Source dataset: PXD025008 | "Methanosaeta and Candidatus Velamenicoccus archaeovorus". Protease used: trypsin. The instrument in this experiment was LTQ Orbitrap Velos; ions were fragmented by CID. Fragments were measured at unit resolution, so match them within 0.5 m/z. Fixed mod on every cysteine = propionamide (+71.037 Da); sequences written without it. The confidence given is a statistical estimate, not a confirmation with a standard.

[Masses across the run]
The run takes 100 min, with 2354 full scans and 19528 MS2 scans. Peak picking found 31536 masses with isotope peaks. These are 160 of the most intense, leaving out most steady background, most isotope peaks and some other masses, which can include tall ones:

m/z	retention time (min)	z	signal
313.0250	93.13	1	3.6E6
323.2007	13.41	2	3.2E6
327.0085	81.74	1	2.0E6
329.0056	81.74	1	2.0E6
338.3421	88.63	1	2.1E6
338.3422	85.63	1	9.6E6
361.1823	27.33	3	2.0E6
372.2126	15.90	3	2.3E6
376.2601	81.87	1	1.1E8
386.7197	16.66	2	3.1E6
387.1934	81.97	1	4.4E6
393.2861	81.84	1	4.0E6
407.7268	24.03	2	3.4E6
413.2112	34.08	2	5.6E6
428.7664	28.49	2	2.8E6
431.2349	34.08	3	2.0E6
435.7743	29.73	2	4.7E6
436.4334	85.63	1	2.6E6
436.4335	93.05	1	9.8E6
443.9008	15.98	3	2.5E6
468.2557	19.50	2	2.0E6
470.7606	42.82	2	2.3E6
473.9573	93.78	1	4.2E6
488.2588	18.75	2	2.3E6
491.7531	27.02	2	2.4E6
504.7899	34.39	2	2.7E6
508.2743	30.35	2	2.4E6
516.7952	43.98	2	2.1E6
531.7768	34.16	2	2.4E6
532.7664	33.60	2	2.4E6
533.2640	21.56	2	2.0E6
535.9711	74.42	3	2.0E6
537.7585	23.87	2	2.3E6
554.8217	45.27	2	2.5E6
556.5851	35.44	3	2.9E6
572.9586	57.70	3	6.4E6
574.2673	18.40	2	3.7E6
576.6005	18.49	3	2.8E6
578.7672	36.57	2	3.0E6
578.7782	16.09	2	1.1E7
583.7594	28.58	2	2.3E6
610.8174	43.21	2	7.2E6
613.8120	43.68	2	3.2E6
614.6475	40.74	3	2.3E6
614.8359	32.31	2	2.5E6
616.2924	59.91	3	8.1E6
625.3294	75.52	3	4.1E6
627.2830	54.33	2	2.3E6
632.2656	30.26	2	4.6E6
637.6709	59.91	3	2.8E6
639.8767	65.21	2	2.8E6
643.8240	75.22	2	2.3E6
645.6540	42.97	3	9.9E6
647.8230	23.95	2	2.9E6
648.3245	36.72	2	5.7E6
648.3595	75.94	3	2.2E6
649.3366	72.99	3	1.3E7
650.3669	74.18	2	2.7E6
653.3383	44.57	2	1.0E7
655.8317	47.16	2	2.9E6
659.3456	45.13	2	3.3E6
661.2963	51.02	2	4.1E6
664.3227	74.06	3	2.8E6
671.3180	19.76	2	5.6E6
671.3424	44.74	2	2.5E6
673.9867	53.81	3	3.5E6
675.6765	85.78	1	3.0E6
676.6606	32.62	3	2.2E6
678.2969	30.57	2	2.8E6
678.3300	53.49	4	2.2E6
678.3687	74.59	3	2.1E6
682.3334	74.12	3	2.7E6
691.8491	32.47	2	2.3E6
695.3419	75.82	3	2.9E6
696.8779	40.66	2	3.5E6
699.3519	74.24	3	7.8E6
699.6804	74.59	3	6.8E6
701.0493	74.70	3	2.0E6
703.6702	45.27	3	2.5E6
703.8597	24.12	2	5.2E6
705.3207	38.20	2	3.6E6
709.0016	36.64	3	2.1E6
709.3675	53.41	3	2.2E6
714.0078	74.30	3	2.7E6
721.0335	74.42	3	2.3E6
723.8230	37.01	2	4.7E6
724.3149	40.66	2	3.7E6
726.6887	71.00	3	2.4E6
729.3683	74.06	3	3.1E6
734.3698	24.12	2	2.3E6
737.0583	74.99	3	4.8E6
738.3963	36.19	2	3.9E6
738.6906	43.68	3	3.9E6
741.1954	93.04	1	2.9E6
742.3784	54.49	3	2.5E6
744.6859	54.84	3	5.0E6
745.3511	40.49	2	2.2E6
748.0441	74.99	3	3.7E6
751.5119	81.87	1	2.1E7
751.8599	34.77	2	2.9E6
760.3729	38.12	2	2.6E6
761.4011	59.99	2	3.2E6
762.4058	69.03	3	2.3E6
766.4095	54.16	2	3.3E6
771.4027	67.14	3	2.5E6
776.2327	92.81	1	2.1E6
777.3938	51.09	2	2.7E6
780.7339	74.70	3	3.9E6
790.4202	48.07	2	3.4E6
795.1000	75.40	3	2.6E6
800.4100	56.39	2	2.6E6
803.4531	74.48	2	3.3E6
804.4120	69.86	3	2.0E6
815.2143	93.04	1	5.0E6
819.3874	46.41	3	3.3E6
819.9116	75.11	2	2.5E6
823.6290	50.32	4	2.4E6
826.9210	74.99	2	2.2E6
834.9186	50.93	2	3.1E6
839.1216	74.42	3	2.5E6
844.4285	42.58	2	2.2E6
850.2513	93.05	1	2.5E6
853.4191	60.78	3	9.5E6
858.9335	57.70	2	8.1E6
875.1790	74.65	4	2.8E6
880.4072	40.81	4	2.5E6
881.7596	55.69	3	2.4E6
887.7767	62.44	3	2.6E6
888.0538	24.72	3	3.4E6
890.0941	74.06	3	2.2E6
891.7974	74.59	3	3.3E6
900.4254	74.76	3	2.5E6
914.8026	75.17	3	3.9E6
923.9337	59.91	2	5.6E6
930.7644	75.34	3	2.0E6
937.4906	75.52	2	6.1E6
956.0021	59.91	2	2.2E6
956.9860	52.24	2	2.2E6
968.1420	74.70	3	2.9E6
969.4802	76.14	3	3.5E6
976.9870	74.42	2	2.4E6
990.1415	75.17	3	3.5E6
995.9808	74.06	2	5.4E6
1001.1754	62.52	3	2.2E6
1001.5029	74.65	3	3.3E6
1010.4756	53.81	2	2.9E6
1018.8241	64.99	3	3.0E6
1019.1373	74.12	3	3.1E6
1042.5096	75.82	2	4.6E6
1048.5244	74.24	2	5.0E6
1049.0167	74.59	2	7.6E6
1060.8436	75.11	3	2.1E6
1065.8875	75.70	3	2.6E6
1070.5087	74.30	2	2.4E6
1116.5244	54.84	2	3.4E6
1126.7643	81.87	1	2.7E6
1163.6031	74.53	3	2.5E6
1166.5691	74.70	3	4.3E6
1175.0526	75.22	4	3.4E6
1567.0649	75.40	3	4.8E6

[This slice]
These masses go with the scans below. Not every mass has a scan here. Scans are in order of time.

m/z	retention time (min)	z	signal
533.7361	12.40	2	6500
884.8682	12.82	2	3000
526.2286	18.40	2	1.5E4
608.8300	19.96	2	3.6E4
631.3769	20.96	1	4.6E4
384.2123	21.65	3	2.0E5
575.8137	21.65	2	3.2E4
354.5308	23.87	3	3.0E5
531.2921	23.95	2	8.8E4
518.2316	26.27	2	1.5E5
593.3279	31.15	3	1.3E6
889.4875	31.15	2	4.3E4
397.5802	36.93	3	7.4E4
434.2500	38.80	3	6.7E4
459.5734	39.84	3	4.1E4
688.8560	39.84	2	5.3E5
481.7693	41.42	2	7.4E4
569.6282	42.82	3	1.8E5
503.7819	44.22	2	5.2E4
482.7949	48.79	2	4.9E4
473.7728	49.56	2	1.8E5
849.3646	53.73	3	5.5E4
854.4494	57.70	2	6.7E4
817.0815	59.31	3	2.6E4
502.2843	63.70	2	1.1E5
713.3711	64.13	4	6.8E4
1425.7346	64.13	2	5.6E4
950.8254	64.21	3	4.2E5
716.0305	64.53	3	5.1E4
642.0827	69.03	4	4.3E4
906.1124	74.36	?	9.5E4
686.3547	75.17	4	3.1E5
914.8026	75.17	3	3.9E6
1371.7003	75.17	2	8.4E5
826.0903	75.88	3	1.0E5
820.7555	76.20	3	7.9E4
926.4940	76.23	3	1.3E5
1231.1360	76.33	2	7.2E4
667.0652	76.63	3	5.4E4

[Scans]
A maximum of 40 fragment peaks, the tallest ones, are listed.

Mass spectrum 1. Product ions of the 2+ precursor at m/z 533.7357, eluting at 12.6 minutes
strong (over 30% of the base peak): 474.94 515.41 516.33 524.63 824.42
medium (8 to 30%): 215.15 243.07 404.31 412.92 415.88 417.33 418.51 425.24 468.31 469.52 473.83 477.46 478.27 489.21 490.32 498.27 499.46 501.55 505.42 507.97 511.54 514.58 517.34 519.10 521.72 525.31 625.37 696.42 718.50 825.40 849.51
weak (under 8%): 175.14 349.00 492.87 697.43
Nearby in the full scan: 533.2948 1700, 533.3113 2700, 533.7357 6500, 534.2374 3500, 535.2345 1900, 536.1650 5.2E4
Proposed peptide: IEGAAM(+15.99)ECR [almost certain]
Peak labels: 175.14 [y1] | 215.15 [a2] | 243.07 [b2] | 412.92 [y7 2+] | 477.46 [y8 2+] | 524.63 [precursor-H2O 2+] | 625.37 [y4] | 696.42 [y5] | 697.43 [y5 isotope] | 718.50 [b7] | 824.42 [y7] | 825.40 [y7 isotope]

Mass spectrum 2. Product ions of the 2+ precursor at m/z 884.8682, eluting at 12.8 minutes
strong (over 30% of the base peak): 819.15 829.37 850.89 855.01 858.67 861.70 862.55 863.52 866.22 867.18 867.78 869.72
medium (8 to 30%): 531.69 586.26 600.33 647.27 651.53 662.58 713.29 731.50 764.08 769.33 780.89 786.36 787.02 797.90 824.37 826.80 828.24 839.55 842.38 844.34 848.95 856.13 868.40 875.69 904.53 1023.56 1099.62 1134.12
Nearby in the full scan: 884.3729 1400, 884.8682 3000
Proposed peptide: no confident match

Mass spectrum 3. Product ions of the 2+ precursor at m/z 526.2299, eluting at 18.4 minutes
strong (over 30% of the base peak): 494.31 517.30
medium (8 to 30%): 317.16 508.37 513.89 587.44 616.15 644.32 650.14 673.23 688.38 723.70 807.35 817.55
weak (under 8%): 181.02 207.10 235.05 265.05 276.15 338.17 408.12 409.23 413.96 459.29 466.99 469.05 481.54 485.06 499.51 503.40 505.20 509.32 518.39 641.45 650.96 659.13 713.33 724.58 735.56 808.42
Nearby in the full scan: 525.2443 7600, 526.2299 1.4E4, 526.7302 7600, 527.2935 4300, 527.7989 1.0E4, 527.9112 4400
Proposed peptide: M(+15.99)PYDPDAAR [highly likely]
Peak labels: 317.16 [y3] | 408.12 [b3] | 505.20 [b4-H2O] | 517.30 [precursor-H2O 2+] | 644.32 [y6] | 807.35 [y7] | 808.42 [y7 isotope]

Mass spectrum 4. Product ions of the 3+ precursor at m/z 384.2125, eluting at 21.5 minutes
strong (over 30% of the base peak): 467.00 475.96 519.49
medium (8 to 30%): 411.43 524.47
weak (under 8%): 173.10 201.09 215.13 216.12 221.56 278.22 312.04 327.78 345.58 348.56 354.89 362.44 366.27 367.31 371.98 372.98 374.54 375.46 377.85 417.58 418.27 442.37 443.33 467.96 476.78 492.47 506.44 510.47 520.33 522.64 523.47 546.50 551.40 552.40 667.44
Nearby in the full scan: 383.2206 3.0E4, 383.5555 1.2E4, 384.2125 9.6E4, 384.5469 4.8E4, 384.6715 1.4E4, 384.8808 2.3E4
Proposed peptide: ISEIEHPAVR [almost certain]
Peak labels: 201.09 [b2] | 354.89 [y6 2+] | 411.43 [y7 2+] | 442.37 [y4] | 467.00 [y8-H2O 2+] | 475.96 [y8 2+] | 519.49 [y9 2+]

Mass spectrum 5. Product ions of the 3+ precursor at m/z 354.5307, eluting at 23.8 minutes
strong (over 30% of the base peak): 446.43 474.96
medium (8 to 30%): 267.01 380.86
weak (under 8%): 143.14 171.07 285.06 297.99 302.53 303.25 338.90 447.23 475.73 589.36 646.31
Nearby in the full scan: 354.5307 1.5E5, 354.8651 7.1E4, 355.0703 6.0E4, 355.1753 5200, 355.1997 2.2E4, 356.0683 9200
Proposed peptide: LGMGVSVDKR [highly likely]
Peak labels: 171.07 [b2] | 297.99 [y8 3+] | 303.25 [y2] | 380.86 [y7 2+] | 446.43 [y8 2+] | 474.96 [y9 2+]

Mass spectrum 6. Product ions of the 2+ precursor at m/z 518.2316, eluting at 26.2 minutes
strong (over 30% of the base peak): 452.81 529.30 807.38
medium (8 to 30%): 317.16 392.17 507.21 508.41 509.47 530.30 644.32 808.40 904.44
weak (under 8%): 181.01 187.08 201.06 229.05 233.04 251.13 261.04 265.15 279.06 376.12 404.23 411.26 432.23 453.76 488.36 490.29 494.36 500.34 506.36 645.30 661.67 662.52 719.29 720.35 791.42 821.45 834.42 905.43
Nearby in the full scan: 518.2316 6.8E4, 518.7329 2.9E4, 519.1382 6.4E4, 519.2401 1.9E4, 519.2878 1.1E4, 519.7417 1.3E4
Against scan 3, the neutral mass is about 16.00 Da lighter. Recurring here: that scan's y3, y6 and y7. Shifted by that mass: scan 3's b3 to 392.17.
Proposed peptide: MPYDPDAAR [almost certain]
Peak labels: 201.06 [a2] | 265.15 [y5 2+] | 317.16 [y3] | 392.17 [b3] | 404.23 [y7 2+] | 452.81 [y8 2+] | 507.21 [b4] | 508.41 [b4 isotope] | 509.47 [precursor-H2O 2+] | 529.30 [y5] | 530.30 [y5 isotope] | 644.32 [y6] | 645.30 [y6 isotope] | 719.29 [b6] | 720.35 [b6 isotope] | 807.38 [y7] | 808.40 [y7 isotope] | 904.44 [y8] | 905.43 [y8 isotope]

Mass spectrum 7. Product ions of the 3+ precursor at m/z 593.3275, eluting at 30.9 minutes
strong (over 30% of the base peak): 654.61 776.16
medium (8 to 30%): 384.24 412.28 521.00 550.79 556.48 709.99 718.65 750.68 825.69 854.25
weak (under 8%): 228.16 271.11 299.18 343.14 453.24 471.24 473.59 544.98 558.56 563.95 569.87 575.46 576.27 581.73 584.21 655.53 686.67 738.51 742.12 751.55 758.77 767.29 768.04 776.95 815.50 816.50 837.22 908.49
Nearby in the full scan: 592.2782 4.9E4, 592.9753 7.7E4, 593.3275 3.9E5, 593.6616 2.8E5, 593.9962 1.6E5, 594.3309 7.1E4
Proposed peptide: AGVDQPVAPKPVETIEK [almost certain]
Peak labels: 228.16 [b3] | 343.14 [b4] | 471.24 [b5] | 521.00 [y9 2+] | 550.79 [y15 3+] | 556.48 [y10 2+] | 654.61 [y12 2+] | 718.65 [y13 2+ or y6] | 738.51 [b8] | 776.16 [y14 2+] | 815.50 [y7] | 825.69 [y15 2+] | 854.25 [y16 2+]

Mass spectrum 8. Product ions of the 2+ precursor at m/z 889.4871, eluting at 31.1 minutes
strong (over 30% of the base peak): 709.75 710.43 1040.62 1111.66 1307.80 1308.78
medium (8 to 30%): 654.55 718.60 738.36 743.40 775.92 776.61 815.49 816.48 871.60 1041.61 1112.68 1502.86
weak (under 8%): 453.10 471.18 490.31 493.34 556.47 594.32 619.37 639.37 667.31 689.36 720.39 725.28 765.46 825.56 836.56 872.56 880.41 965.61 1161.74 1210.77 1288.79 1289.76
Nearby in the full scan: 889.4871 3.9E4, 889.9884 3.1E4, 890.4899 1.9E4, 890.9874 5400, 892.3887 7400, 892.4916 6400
Same neutral mass as scan 7, at another charge and at about the same time. Shared peaks include scan 7's b5, b8, y7, y10 2+, y12 2+, y14 2+ and y15 2+.
Proposed peptide: AGVDQPVAPKPVETIEK [almost certain]
Peak labels: 453.10 [b5-H2O] | 471.18 [b5] | 490.31 [y4] | 556.47 [y10 2+] | 619.37 [y5] | 639.37 [a7] | 654.55 [y12 2+] | 667.31 [b7] | 710.43 [a8] | 718.60 [y13 2+ or y6] | 720.39 [b8-H2O] | 738.36 [b8] | 743.40 [b15-NH3 2+ or b15-H2O 2+] | 775.92 [y14 2+] | 815.49 [y7] | 816.48 [y7 isotope] | 825.56 [y15 2+] | 1040.62 [y9] | 1041.61 [y9 isotope] | 1111.66 [y10] | 1112.68 [y10 isotope] | 1210.77 [y11] | 1288.79 [b13] | 1307.80 [y12] | 1308.78 [y12 isotope] | 1502.86 [b15]

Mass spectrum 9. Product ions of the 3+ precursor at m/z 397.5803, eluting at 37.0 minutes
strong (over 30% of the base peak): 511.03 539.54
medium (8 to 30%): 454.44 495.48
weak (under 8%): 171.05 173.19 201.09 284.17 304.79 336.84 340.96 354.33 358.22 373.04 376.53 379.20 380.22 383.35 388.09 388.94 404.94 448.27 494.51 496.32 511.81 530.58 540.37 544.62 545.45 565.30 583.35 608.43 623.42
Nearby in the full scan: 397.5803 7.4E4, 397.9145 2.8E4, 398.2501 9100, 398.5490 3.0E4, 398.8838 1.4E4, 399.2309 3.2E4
Proposed peptide: LGLVTVLHNPK [almost certain]
Peak labels: 171.05 [b2] | 284.17 [b3] | 304.79 [y5 2+] | 358.22 [y3] | 404.94 [y7 2+] | 454.44 [y8 2+] | 495.48 [y4] | 496.32 [y4 isotope] | 511.03 [y9 2+] | 539.54 [y10 2+] | 608.43 [y5]

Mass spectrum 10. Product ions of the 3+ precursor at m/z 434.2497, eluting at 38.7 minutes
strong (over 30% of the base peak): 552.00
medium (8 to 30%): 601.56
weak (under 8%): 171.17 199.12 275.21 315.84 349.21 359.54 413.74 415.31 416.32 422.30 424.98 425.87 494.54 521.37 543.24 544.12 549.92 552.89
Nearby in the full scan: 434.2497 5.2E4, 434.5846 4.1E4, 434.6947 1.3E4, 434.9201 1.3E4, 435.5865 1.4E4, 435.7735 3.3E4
Proposed peptide: VVDEVELLEKK [almost certain]
Peak labels: 171.17 [a2] | 199.12 [b2] | 494.54 [y8 2+] | 552.00 [y9 2+] | 601.56 [y10 2+]

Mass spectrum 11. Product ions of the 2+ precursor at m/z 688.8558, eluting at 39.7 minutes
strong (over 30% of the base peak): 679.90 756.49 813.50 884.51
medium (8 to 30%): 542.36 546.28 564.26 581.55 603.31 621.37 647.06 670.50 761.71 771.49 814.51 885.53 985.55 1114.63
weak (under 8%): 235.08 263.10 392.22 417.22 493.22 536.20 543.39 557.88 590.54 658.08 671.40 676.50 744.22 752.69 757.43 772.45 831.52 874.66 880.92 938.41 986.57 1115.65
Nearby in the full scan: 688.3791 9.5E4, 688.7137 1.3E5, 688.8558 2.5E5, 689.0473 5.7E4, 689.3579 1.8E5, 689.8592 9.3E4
Proposed peptide: VYETAGPIEIER [almost certain]
Peak labels: 235.08 [a2] | 263.10 [b2] | 392.22 [b3] | 417.22 [y3] | 493.22 [b4] | 536.20 [a5] | 546.28 [y4 or b5-H2O] | 557.88 [y10 2+] | 564.26 [b5] | 603.31 [b6-H2O] | 621.37 [b6] | 679.90 [precursor-H2O 2+] | 756.49 [y6] | 757.43 [y6 isotope] | 813.50 [y7] | 814.51 [y7 isotope] | 831.52 [b8] | 884.51 [y8] | 885.53 [y8 isotope] | 985.55 [y9] | 986.57 [y9 isotope] | 1114.63 [y10] | 1115.65 [y10 isotope]

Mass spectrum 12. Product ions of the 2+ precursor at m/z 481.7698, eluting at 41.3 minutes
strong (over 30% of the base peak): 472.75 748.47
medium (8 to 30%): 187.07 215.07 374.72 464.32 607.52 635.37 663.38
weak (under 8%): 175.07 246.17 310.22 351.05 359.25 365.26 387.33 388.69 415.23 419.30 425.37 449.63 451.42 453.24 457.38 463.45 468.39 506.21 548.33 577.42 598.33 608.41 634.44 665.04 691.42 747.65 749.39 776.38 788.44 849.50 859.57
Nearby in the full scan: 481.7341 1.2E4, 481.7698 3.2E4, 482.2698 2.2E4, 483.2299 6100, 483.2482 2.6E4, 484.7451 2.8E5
Proposed peptide: LTLEM(+15.99)LAR [almost certain]
Peak labels: 175.07 [y1] | 187.07 [a2] | 215.07 [b2] | 246.17 [y2] | 310.22 [b3-H2O] | 359.25 [y3] | 374.72 [y6 2+] | 425.37 [y7 2+] | 457.38 [b4] | 472.75 [precursor-H2O 2+] | 506.21 [y4] | 635.37 [y5] | 748.47 [y6] | 749.39 [y6 isotope] | 788.44 [b7] | 849.50 [y7]

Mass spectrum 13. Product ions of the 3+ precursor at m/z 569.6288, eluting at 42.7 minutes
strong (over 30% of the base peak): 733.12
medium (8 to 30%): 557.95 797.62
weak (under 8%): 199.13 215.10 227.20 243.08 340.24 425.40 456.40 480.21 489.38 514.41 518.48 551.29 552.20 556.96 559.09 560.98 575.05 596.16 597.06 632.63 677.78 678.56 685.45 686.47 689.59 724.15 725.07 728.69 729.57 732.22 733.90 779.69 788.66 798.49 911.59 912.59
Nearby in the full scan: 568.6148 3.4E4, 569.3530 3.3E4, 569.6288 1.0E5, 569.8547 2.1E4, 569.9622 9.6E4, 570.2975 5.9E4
Proposed peptide: LESNDLGEQTGLFKR [almost certain]
Peak labels: 215.10 [a2] | 243.08 [b2] | 518.48 [y9 2+] | 632.63 [y11 2+] | 689.59 [y12 2+] | 733.12 [y13 2+] | 797.62 [y14 2+]

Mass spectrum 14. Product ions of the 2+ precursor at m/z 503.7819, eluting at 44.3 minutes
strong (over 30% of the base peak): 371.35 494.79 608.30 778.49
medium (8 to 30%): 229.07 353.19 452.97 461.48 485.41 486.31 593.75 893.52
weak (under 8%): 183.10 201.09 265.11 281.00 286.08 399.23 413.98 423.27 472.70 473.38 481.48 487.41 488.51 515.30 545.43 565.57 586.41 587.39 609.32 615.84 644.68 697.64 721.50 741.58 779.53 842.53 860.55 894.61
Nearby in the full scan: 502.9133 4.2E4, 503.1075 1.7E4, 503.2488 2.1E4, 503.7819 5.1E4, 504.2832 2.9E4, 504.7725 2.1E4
Proposed peptide: IDGLNAYIK [almost certain]
Peak labels: 201.09 [a2] | 229.07 [b2] | 286.08 [b3] | 399.23 [b4] | 423.27 [y3] | 485.41 [a5] | 494.79 [precursor-H2O 2+] | 608.30 [y5] | 609.32 [y5 isotope] | 721.50 [y6] | 778.49 [y7] | 779.53 [y7 isotope] | 842.53 [b8-H2O] | 860.55 [b8] | 893.52 [y8] | 894.61 [y8 isotope]

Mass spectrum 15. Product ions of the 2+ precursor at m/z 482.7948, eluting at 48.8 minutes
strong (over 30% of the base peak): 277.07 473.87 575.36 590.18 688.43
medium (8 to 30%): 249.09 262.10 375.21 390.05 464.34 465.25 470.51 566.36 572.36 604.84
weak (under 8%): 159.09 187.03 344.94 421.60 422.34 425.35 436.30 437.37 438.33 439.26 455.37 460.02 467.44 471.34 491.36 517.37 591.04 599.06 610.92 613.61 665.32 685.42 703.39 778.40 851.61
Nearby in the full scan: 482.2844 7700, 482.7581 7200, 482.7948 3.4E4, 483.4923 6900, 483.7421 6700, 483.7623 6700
Proposed peptide: IYSLLISR [more likely than not]; else IYLSLISR [less likely]
The peaks leave doubt about the order of one residue pair.
Peak labels (best match): 249.09 [a2] | 262.10 [y2] | 277.07 [b2] | 375.21 [y3] | 473.87 [precursor-H2O 2+] | 572.36 [b5-H2O] | 590.18 [b5] | 591.04 [b5 isotope] | 685.42 [b6-H2O] | 688.43 [y6] | 703.39 [b6]

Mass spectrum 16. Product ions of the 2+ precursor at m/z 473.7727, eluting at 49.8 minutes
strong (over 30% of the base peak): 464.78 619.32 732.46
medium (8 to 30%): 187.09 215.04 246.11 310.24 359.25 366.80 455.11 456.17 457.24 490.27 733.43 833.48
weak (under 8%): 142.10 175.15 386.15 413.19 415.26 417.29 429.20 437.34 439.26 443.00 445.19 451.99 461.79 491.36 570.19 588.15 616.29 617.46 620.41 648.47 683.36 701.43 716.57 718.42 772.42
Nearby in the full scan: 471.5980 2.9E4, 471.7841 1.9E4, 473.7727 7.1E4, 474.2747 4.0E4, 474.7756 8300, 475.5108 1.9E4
Against scan 12, the neutral mass is about 15.99 Da lighter. Shared peaks include scan 12's b2, y1, y2 and y3. Moved by the same mass, divided by the ion's charge: scan 12's b7 to 772.42, y4 to 490.27, y5 to 619.32, y6 to 732.46, y6 2+ to 366.80.
Proposed peptide: LTLEMLAR [almost certain]
Peak labels: 175.15 [y1] | 187.09 [a2] | 215.04 [b2] | 246.11 [y2] | 310.24 [b3-H2O] | 359.25 [y3] | 366.80 [y6 2+] | 417.29 [y7 2+] | 439.26 [b4-H2O] | 464.78 [precursor-H2O 2+] | 490.27 [y4] | 491.36 [y4 isotope] | 570.19 [b5-H2O] | 619.32 [y5] | 620.41 [y5 isotope] | 683.36 [b6-H2O] | 701.43 [b6] | 732.46 [y6] | 733.43 [y6 isotope] | 772.42 [b7] | 833.48 [y7]

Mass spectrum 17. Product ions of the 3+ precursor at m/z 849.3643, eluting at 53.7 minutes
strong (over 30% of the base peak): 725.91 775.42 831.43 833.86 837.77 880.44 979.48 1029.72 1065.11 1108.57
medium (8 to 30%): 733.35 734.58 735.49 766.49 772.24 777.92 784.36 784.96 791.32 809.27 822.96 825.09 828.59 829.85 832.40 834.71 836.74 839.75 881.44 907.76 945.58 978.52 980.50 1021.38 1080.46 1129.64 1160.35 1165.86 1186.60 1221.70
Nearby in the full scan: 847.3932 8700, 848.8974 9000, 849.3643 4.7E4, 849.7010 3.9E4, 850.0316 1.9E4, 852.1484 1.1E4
Proposed peptide: GSEITDEVM(+15.99)DSSNSVVFDEAENR [highly likely]
Peak labels: 725.91 [b14-H2O 2+] | 733.35 [y6] | 775.42 [b15-H2O 2+] | 784.36 [b15 2+] | 825.09 [b16-H2O 2+] | 831.43 [b8] | 832.40 [b8 isotope] | 833.86 [b16 2+] | 880.44 [y7] | 881.44 [y7 isotope] | 907.76 [b17 2+ or y16 2+] | 978.52 [b9] | 979.48 [y8] | 980.50 [y8 isotope] | 1029.72 [b19 2+] | 1065.11 [b20 2+] | 1080.46 [y19 2+] | 1129.64 [b21 2+] | 1186.60 [b22 2+]

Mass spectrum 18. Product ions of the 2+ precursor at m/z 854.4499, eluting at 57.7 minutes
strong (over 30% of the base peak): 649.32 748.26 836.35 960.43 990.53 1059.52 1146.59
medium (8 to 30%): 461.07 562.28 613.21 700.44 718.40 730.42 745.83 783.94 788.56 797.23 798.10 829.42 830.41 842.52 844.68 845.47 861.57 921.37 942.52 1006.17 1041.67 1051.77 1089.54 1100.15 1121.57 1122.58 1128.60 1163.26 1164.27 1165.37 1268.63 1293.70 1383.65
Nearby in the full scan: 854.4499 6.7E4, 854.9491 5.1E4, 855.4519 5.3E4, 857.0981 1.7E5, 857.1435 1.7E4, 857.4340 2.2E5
Proposed peptide: VLSDFGVEIVSTGGTAR [almost certain]
Peak labels: 562.28 [y6 or b5] | 649.32 [y7] | 700.44 [b7-H2O] | 718.40 [b7] | 730.42 [y8-H2O] | 748.26 [y8 or y15 2+] | 829.42 [b8-H2O] | 861.57 [y9] | 942.52 [b9-H2O] | 960.43 [b9] | 990.53 [y10] | 1059.52 [b10] | 1089.54 [y11] | 1128.60 [b11-H2O or y12-H2O] | 1146.59 [y12] | 1293.70 [y13]

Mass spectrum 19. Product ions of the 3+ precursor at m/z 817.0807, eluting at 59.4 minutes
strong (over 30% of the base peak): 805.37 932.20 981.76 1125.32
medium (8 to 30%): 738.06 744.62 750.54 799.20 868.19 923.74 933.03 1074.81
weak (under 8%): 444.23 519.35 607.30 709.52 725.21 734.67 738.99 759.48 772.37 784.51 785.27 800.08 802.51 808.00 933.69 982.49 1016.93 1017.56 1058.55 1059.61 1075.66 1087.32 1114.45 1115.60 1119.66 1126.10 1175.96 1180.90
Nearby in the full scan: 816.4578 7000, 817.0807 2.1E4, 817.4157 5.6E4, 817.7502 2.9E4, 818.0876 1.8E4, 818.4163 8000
Proposed peptide: VTTDAVQIFGGYGYIKEYPAEK [almost certain]
Peak labels: 444.23 [y4] | 607.30 [y5] | 709.52 [y12 2+] | 738.06 [y13 2+] | 744.62 [y20-H2O 3+] | 750.54 [y20 3+] | 868.19 [y15 2+] | 932.20 [y16 2+] | 981.76 [y17 2+] | 1016.93 [y18 2+] | 1074.81 [y19 2+] | 1125.32 [y20 2+]

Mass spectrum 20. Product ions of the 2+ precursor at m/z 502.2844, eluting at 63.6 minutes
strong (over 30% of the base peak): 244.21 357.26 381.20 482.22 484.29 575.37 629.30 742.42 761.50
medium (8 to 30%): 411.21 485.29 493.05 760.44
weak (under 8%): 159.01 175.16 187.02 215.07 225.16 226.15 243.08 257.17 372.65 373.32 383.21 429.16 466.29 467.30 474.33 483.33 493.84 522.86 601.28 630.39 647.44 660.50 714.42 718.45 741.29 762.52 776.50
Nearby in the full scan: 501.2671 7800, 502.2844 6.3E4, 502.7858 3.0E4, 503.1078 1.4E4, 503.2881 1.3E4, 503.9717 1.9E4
Proposed peptide: ELWAFIPK [almost certain]
Peak labels: 215.07 [a2] | 225.16 [b2-H2O] | 243.08 [b2] | 244.21 [y2] | 357.26 [y3] | 381.20 [y6 2+] | 411.21 [b3-H2O] | 429.16 [b3] | 482.22 [b4-H2O] | 483.33 [b4-H2O isotope] | 493.05 [precursor-H2O 2+] | 575.37 [y5] | 629.30 [b5-H2O] | 630.39 [b5-H2O isotope] | 647.44 [b5] | 742.42 [b6-H2O] | 760.44 [b6] | 761.50 [y6] | 762.52 [y6 isotope]

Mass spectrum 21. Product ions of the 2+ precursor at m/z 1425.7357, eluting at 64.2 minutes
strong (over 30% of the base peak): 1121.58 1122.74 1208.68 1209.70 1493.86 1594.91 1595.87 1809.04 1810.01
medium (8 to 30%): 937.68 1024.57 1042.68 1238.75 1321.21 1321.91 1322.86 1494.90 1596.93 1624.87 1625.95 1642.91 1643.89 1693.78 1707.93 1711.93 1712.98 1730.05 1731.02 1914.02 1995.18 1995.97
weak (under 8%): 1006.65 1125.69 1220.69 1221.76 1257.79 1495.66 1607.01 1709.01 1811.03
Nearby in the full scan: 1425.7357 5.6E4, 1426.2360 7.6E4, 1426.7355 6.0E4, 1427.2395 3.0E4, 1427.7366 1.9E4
Proposed peptide: LVALEDGGTSVTITGDISPSPSYVSLGSK [highly likely]
Peak labels: 937.68 [y9] | 1006.65 [y10-H2O] | 1024.57 [y10 or b11-H2O] | 1042.68 [b11] | 1121.58 [y11] | 1122.74 [y11 isotope] | 1125.69 [b12-H2O] | 1208.68 [y12] | 1209.70 [y12 isotope] | 1238.75 [b13-H2O] | 1321.91 [y13] | 1322.86 [y13 isotope] | 1493.86 [y15] | 1494.90 [y15 isotope] | 1594.91 [y16] | 1595.87 [y16 isotope] | 1624.87 [b17-H2O] | 1625.95 [b17-H2O isotope] | 1642.91 [b17] | 1643.89 [b17 isotope] | 1707.93 [y17] | 1709.01 [y17 isotope] | 1711.93 [b18-H2O] | 1712.98 [b18-H2O isotope] | 1730.05 [b18] | 1731.02 [b18 isotope] | 1809.04 [y18] | 1810.01 [y18 isotope] | 1914.02 [b20] | 1995.18 [y20]

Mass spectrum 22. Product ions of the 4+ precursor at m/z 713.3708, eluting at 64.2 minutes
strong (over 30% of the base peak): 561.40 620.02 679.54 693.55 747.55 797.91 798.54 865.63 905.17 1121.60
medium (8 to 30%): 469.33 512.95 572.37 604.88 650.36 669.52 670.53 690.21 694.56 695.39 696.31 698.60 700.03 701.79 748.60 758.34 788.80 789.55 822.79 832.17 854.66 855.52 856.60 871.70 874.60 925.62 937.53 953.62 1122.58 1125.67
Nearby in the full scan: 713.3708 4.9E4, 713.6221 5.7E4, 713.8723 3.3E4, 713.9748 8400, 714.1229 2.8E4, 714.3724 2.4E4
Proposed peptide: LVALEDGGTSVTITGDISPSPSYVSLGSK [highly likely]
Peak labels: 469.33 [y9 2+] | 561.40 [y11 2+] | 572.37 [y6-H2O or b12 2+] | 604.88 [y12 2+] | 679.54 [b14 2+] | 698.60 [b7] | 747.55 [y15 2+] | 797.91 [y16 2+] | 854.66 [y17 2+] | 856.60 [b9] | 865.63 [b18 2+] | 905.17 [y18 2+] | 925.62 [b10-H2O] | 937.53 [y9] | 1121.60 [y11] | 1122.58 [y11 isotope] | 1125.67 [b12-H2O]

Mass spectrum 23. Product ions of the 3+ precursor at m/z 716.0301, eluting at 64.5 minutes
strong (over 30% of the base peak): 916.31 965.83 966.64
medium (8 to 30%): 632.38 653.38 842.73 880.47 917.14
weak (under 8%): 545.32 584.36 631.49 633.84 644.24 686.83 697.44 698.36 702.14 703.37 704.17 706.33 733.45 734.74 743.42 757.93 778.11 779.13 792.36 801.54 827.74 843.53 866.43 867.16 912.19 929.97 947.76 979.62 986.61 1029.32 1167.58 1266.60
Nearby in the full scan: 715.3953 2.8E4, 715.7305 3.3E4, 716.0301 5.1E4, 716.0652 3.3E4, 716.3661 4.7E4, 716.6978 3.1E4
Proposed peptide: GLPAGPGAACGMIVFTSADAIR [highly likely]
Peak labels: 545.32 [y5] | 584.36 [b13 2+] | 632.38 [y6] | 633.84 [b14 2+] | 733.45 [y7] | 757.93 [b16 2+] | 792.36 [b17-H2O 2+] | 801.54 [b17 2+] | 866.43 [b10] | 880.47 [y8] | 929.97 [b20 2+] | 986.61 [b21 2+] | 1167.58 [b13] | 1266.60 [b14]

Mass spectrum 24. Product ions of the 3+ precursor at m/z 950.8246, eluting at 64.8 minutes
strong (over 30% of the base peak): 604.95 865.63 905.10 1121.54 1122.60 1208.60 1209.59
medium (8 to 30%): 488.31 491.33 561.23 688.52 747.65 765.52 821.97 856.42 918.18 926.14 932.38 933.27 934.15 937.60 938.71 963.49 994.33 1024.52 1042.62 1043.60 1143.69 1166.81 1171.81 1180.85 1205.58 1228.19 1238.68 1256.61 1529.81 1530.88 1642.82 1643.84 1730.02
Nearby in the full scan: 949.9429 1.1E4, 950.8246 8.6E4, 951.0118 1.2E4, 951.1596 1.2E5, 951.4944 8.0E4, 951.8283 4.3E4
Same neutral mass as scan 22, in a different charge state. Recurring here: that scan's b9, b18 2+, y9, y11, y11 2+, y12 2+, y15 2+ and y18 2+.
Proposed peptide: LVALEDGGTSVTITGDISPSPSYVSLGSK [highly likely]
Peak labels: 491.33 [y5] | 561.23 [y11 2+] | 604.95 [y12 2+] | 747.65 [y15 2+] | 765.52 [b16 2+] | 821.97 [b17 2+] | 856.42 [b9] | 865.63 [b18 2+] | 905.10 [y18 2+] | 937.60 [y9] | 1024.52 [y10] | 1042.62 [b11] | 1043.60 [b11 isotope] | 1121.54 [y11] | 1122.60 [y11 isotope] | 1143.69 [b12] | 1171.81 [b24-H2O 2+] | 1180.85 [b24 2+] | 1208.60 [y12] | 1209.59 [y12 isotope] | 1238.68 [b13-H2O] | 1256.61 [b13] | 1529.81 [b16] | 1530.88 [b16 isotope] | 1642.82 [b17] | 1643.84 [b17 isotope] | 1730.02 [b18]

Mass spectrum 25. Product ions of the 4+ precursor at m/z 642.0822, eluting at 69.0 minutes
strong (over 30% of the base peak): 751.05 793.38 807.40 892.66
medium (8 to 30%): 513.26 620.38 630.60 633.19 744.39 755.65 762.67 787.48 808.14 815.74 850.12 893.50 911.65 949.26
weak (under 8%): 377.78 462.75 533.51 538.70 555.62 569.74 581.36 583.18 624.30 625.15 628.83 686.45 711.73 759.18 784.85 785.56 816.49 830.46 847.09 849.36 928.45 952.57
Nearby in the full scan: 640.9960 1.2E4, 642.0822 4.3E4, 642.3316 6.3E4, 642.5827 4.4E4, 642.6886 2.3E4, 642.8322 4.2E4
Proposed peptide: STLMHVLGLLDRPDSGEYYLGTK [almost certain]
Peak labels: 533.51 [b10 2+] | 581.36 [y5] | 633.19 [y17 3+] | 744.39 [y6] | 751.05 [y13 2+] | 755.65 [y20 3+] | 793.38 [y21 3+] | 807.40 [y14 2+ or b22 3+] | 847.09 [b16 2+] | 892.66 [y16 2+] | 911.65 [b17 2+] | 949.26 [y17 2+] | 952.57 [b9]

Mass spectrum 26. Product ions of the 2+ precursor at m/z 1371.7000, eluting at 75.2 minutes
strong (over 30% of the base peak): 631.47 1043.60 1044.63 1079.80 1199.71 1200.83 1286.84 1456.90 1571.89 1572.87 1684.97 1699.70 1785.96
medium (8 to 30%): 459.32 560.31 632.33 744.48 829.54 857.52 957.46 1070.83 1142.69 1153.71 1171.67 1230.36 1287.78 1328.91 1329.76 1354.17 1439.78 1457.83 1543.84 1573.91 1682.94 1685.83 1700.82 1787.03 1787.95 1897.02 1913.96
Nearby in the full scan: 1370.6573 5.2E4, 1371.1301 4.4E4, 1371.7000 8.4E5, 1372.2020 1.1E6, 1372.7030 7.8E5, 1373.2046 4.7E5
Proposed peptide: GILADDPFQTIDQEGVGELIATGINR [almost certain]
Peak labels: 459.32 [y4] | 560.31 [y5] | 631.47 [y6] | 632.33 [y6 isotope] | 744.48 [y7] | 829.54 [b8] | 857.52 [y8] | 957.46 [b9] | 1043.60 [y10] | 1044.63 [y10 isotope] | 1070.83 [y20-H2O 2+] | 1079.80 [y20 2+] | 1142.69 [y11] | 1153.71 [b11-H2O] | 1171.67 [b11] | 1199.71 [y12] | 1200.83 [y12 isotope] | 1230.36 [y23 2+] | 1286.84 [y24 2+] | 1328.91 [y13] | 1329.76 [y13 isotope] | 1439.78 [y14-NH3] | 1456.90 [y14] | 1457.83 [y14 isotope] | 1543.84 [b14] | 1571.89 [y15] | 1572.87 [y15 isotope] | 1684.97 [y16] | 1685.83 [y16 isotope] | 1785.96 [y17] | 1787.03 [y17 isotope] | 1897.02 [y18-NH3] | 1913.96 [y18]

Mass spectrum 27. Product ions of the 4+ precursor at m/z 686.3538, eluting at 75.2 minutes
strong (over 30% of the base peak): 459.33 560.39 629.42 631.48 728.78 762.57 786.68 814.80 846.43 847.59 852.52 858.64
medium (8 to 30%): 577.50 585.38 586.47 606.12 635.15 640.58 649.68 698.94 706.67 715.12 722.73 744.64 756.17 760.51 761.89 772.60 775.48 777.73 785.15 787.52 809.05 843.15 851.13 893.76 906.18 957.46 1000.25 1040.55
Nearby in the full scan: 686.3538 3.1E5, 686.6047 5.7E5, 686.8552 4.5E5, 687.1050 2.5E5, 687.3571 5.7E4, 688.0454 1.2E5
The same neutral mass as scan 26, in a different charge state and at about the same time. Shared peaks include that scan's y4, y5, y6 and y7.
Proposed peptide: GILADDPFQTIDQEGVGELIATGINR [highly likely]
Peak labels: 459.33 [y4] | 560.39 [y5] | 585.38 [b6] | 631.48 [y6] | 698.94 [b13-H2O 2+] | 728.78 [y14 2+] | 744.64 [y7] | 772.60 [b14 2+] | 786.68 [y15 2+] | 843.15 [y16 2+] | 893.76 [y17 2+] | 957.46 [b9 or y18 2+] | 1000.25 [b19 2+] | 1040.55 [b10-H2O]

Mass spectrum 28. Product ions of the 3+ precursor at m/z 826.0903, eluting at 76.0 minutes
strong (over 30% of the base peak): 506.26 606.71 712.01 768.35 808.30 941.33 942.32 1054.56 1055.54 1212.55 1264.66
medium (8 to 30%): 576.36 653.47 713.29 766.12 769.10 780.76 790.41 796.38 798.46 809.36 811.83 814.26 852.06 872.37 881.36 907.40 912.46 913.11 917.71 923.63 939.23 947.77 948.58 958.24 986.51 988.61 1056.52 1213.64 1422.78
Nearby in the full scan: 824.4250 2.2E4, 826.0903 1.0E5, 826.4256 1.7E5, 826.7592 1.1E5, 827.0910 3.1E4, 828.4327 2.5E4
Proposed peptide: ELIEDLDILPLPAYDLFPM(+15.99)DK [highly likely]
Peak labels: 506.26 [y4] | 576.36 [b10 2+] | 606.71 [y10 2+] | 712.01 [y12 2+] | 713.29 [b6] | 768.35 [y13 2+] | 798.46 [b14 2+] | 881.36 [y7] | 912.46 [b16 2+] | 939.23 [y16 2+] | 941.33 [b8] | 942.32 [b8 isotope] | 986.51 [b17 2+] | 1054.56 [b9] | 1055.54 [b9 isotope] | 1212.55 [y10] | 1213.64 [y10 isotope] | 1264.66 [b11] | 1422.78 [y12]

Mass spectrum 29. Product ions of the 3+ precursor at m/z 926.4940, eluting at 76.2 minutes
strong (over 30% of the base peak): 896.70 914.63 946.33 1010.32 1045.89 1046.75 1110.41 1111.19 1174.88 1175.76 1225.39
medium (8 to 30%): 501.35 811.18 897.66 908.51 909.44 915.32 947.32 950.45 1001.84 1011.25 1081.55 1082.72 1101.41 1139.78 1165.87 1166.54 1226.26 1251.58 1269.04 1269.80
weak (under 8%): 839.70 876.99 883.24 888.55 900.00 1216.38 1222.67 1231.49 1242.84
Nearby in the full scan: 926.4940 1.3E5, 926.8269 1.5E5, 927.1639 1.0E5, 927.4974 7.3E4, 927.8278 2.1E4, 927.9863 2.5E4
Proposed peptide: LGASTEEAQVNVAIEIAHQISDALLGK [highly likely]
Peak labels: 501.35 [y5] | 839.70 [y16 2+] | 896.70 [y17 2+] | 908.51 [b18-H2O 2+] | 946.33 [y18 2+] | 1010.32 [y19 2+] | 1045.89 [y20 2+] | 1081.55 [y10] | 1110.41 [y21 2+] | 1165.87 [b23-H2O 2+ or y22-H2O 2+] | 1174.88 [y22 2+ or b23 2+] | 1216.38 [y23-H2O 2+] | 1225.39 [y23 2+] | 1231.49 [b24 2+] | 1269.04 [y24 2+]

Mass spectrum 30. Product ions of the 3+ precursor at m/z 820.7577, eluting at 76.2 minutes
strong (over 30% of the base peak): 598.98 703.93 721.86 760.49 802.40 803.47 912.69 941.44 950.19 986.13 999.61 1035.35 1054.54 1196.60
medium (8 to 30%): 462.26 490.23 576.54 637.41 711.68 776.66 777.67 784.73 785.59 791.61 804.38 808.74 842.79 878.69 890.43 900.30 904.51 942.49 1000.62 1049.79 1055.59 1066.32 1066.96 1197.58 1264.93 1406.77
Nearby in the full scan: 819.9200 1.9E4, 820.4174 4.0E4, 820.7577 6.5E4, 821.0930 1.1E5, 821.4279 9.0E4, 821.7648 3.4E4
Against scan 28, the neutral mass is about 16.00 Da lighter. Recurring here: that scan's b8, b9, b10 2+, b11, b16 2+ and b17 2+. Shifted by that mass, divided by the ion's charge: scan 28's y4 to 490.23, y10 to 1196.60, y10 2+ to 598.98, y12 to 1406.77, y12 2+ to 703.93.
Proposed peptide: ELIEDLDILPLPAYDLFPMDK [highly likely]
Peak labels: 490.23 [y4] | 576.54 [b10 2+] | 598.98 [y10 2+] | 637.41 [y5] | 703.93 [y12 2+] | 760.49 [y13 2+] | 912.69 [b16 2+] | 941.44 [b8] | 942.49 [b8 isotope] | 986.13 [b17 2+] | 1054.54 [b9] | 1055.59 [b9 isotope] | 1196.60 [y10] | 1197.58 [y10 isotope] | 1264.93 [b11] | 1406.77 [y12]

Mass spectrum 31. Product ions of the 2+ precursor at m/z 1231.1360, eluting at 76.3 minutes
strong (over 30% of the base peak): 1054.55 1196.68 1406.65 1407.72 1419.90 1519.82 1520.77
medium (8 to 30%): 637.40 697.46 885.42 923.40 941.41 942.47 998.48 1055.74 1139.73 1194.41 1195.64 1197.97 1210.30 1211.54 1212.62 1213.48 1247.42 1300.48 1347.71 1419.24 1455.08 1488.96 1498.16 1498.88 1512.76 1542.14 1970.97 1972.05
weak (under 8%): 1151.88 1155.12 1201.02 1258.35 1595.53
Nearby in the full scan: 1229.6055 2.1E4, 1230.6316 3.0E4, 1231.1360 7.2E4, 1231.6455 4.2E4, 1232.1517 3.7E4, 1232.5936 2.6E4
Proposed peptide: ELIEDLDILPLPAYDLFPMDK selected as M+1 [highly likely]
Peak labels: 637.40 [y5] | 923.40 [b8-H2O] | 941.41 [b8] | 942.47 [b8 isotope] | 1054.55 [b9] | 1055.74 [b9 isotope] | 1196.68 [y10] | 1406.65 [y12] | 1407.72 [y12 isotope] | 1519.82 [y13] | 1520.77 [y13 isotope] | 1970.97 [b17] | 1972.05 [b17 isotope]

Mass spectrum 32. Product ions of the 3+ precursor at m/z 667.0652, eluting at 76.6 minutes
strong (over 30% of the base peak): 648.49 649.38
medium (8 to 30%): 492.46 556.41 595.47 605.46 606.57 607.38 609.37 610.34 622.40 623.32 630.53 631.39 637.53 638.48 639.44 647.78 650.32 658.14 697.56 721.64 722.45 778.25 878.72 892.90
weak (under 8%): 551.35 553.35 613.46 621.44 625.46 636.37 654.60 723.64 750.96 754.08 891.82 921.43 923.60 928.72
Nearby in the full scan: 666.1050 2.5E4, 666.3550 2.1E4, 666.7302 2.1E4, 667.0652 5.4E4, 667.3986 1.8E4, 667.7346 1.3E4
Proposed peptide: TILGLPGEAAFPLLIGFLR selected as M+1 [more likely than not]
Peak labels: 492.46 [y4] | 595.47 [b6] | 605.46 [y5] | 609.37 [y11 2+] | 697.56 [b14 2+] | 750.96 [y14 2+] | 754.08 [b15 2+] | 892.90 [y17 2+] | 923.60 [b10] | 928.72 [y8]

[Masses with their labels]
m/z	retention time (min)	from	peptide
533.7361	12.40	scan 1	IEGAAM(+15.99)ECR
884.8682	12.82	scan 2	not assigned
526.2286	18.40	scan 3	M(+15.99)PYDPDAAR
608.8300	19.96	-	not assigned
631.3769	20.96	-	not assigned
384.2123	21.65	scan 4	ISEIEHPAVR
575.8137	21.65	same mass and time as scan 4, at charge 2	ISEIEHPAVR
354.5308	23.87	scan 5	LGMGVSVDKR
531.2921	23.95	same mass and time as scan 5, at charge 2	LGMGVSVDKR
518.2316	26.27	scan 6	MPYDPDAAR
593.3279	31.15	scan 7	AGVDQPVAPKPVETIEK
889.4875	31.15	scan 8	AGVDQPVAPKPVETIEK
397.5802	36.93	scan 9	LGLVTVLHNPK
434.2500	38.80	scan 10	VVDEVELLEKK
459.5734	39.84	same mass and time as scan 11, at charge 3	VYETAGPIEIER
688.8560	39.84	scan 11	VYETAGPIEIER
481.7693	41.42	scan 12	LTLEM(+15.99)LAR
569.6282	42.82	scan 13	LESNDLGEQTGLFKR
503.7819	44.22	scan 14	IDGLNAYIK
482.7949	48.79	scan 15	IYSLLISR (uncertain)
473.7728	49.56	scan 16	LTLEMLAR
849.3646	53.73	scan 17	GSEITDEVM(+15.99)DSSNSVVFDEAENR
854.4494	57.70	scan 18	VLSDFGVEIVSTGGTAR
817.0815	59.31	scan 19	VTTDAVQIFGGYGYIKEYPAEK
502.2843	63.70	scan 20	ELWAFIPK
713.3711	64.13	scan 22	LVALEDGGTSVTITGDISPSPSYVSLGSK
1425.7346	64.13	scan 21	LVALEDGGTSVTITGDISPSPSYVSLGSK
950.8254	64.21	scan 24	LVALEDGGTSVTITGDISPSPSYVSLGSK
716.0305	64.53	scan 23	GLPAGPGAACGMIVFTSADAIR
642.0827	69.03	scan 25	STLMHVLGLLDRPDSGEYYLGTK
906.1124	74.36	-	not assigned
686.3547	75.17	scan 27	GILADDPFQTIDQEGVGELIATGINR
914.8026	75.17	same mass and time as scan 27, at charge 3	GILADDPFQTIDQEGVGELIATGINR
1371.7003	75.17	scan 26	GILADDPFQTIDQEGVGELIATGINR
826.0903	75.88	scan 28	ELIEDLDILPLPAYDLFPM(+15.99)DK
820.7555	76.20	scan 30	ELIEDLDILPLPAYDLFPMDK
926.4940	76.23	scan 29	LGASTEEAQVNVAIEIAHQISDALLGK
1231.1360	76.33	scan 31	ELIEDLDILPLPAYDLFPMDK selected as M+1
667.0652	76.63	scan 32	TILGLPGEAAFPLLIGFLR selected as M+1 (uncertain)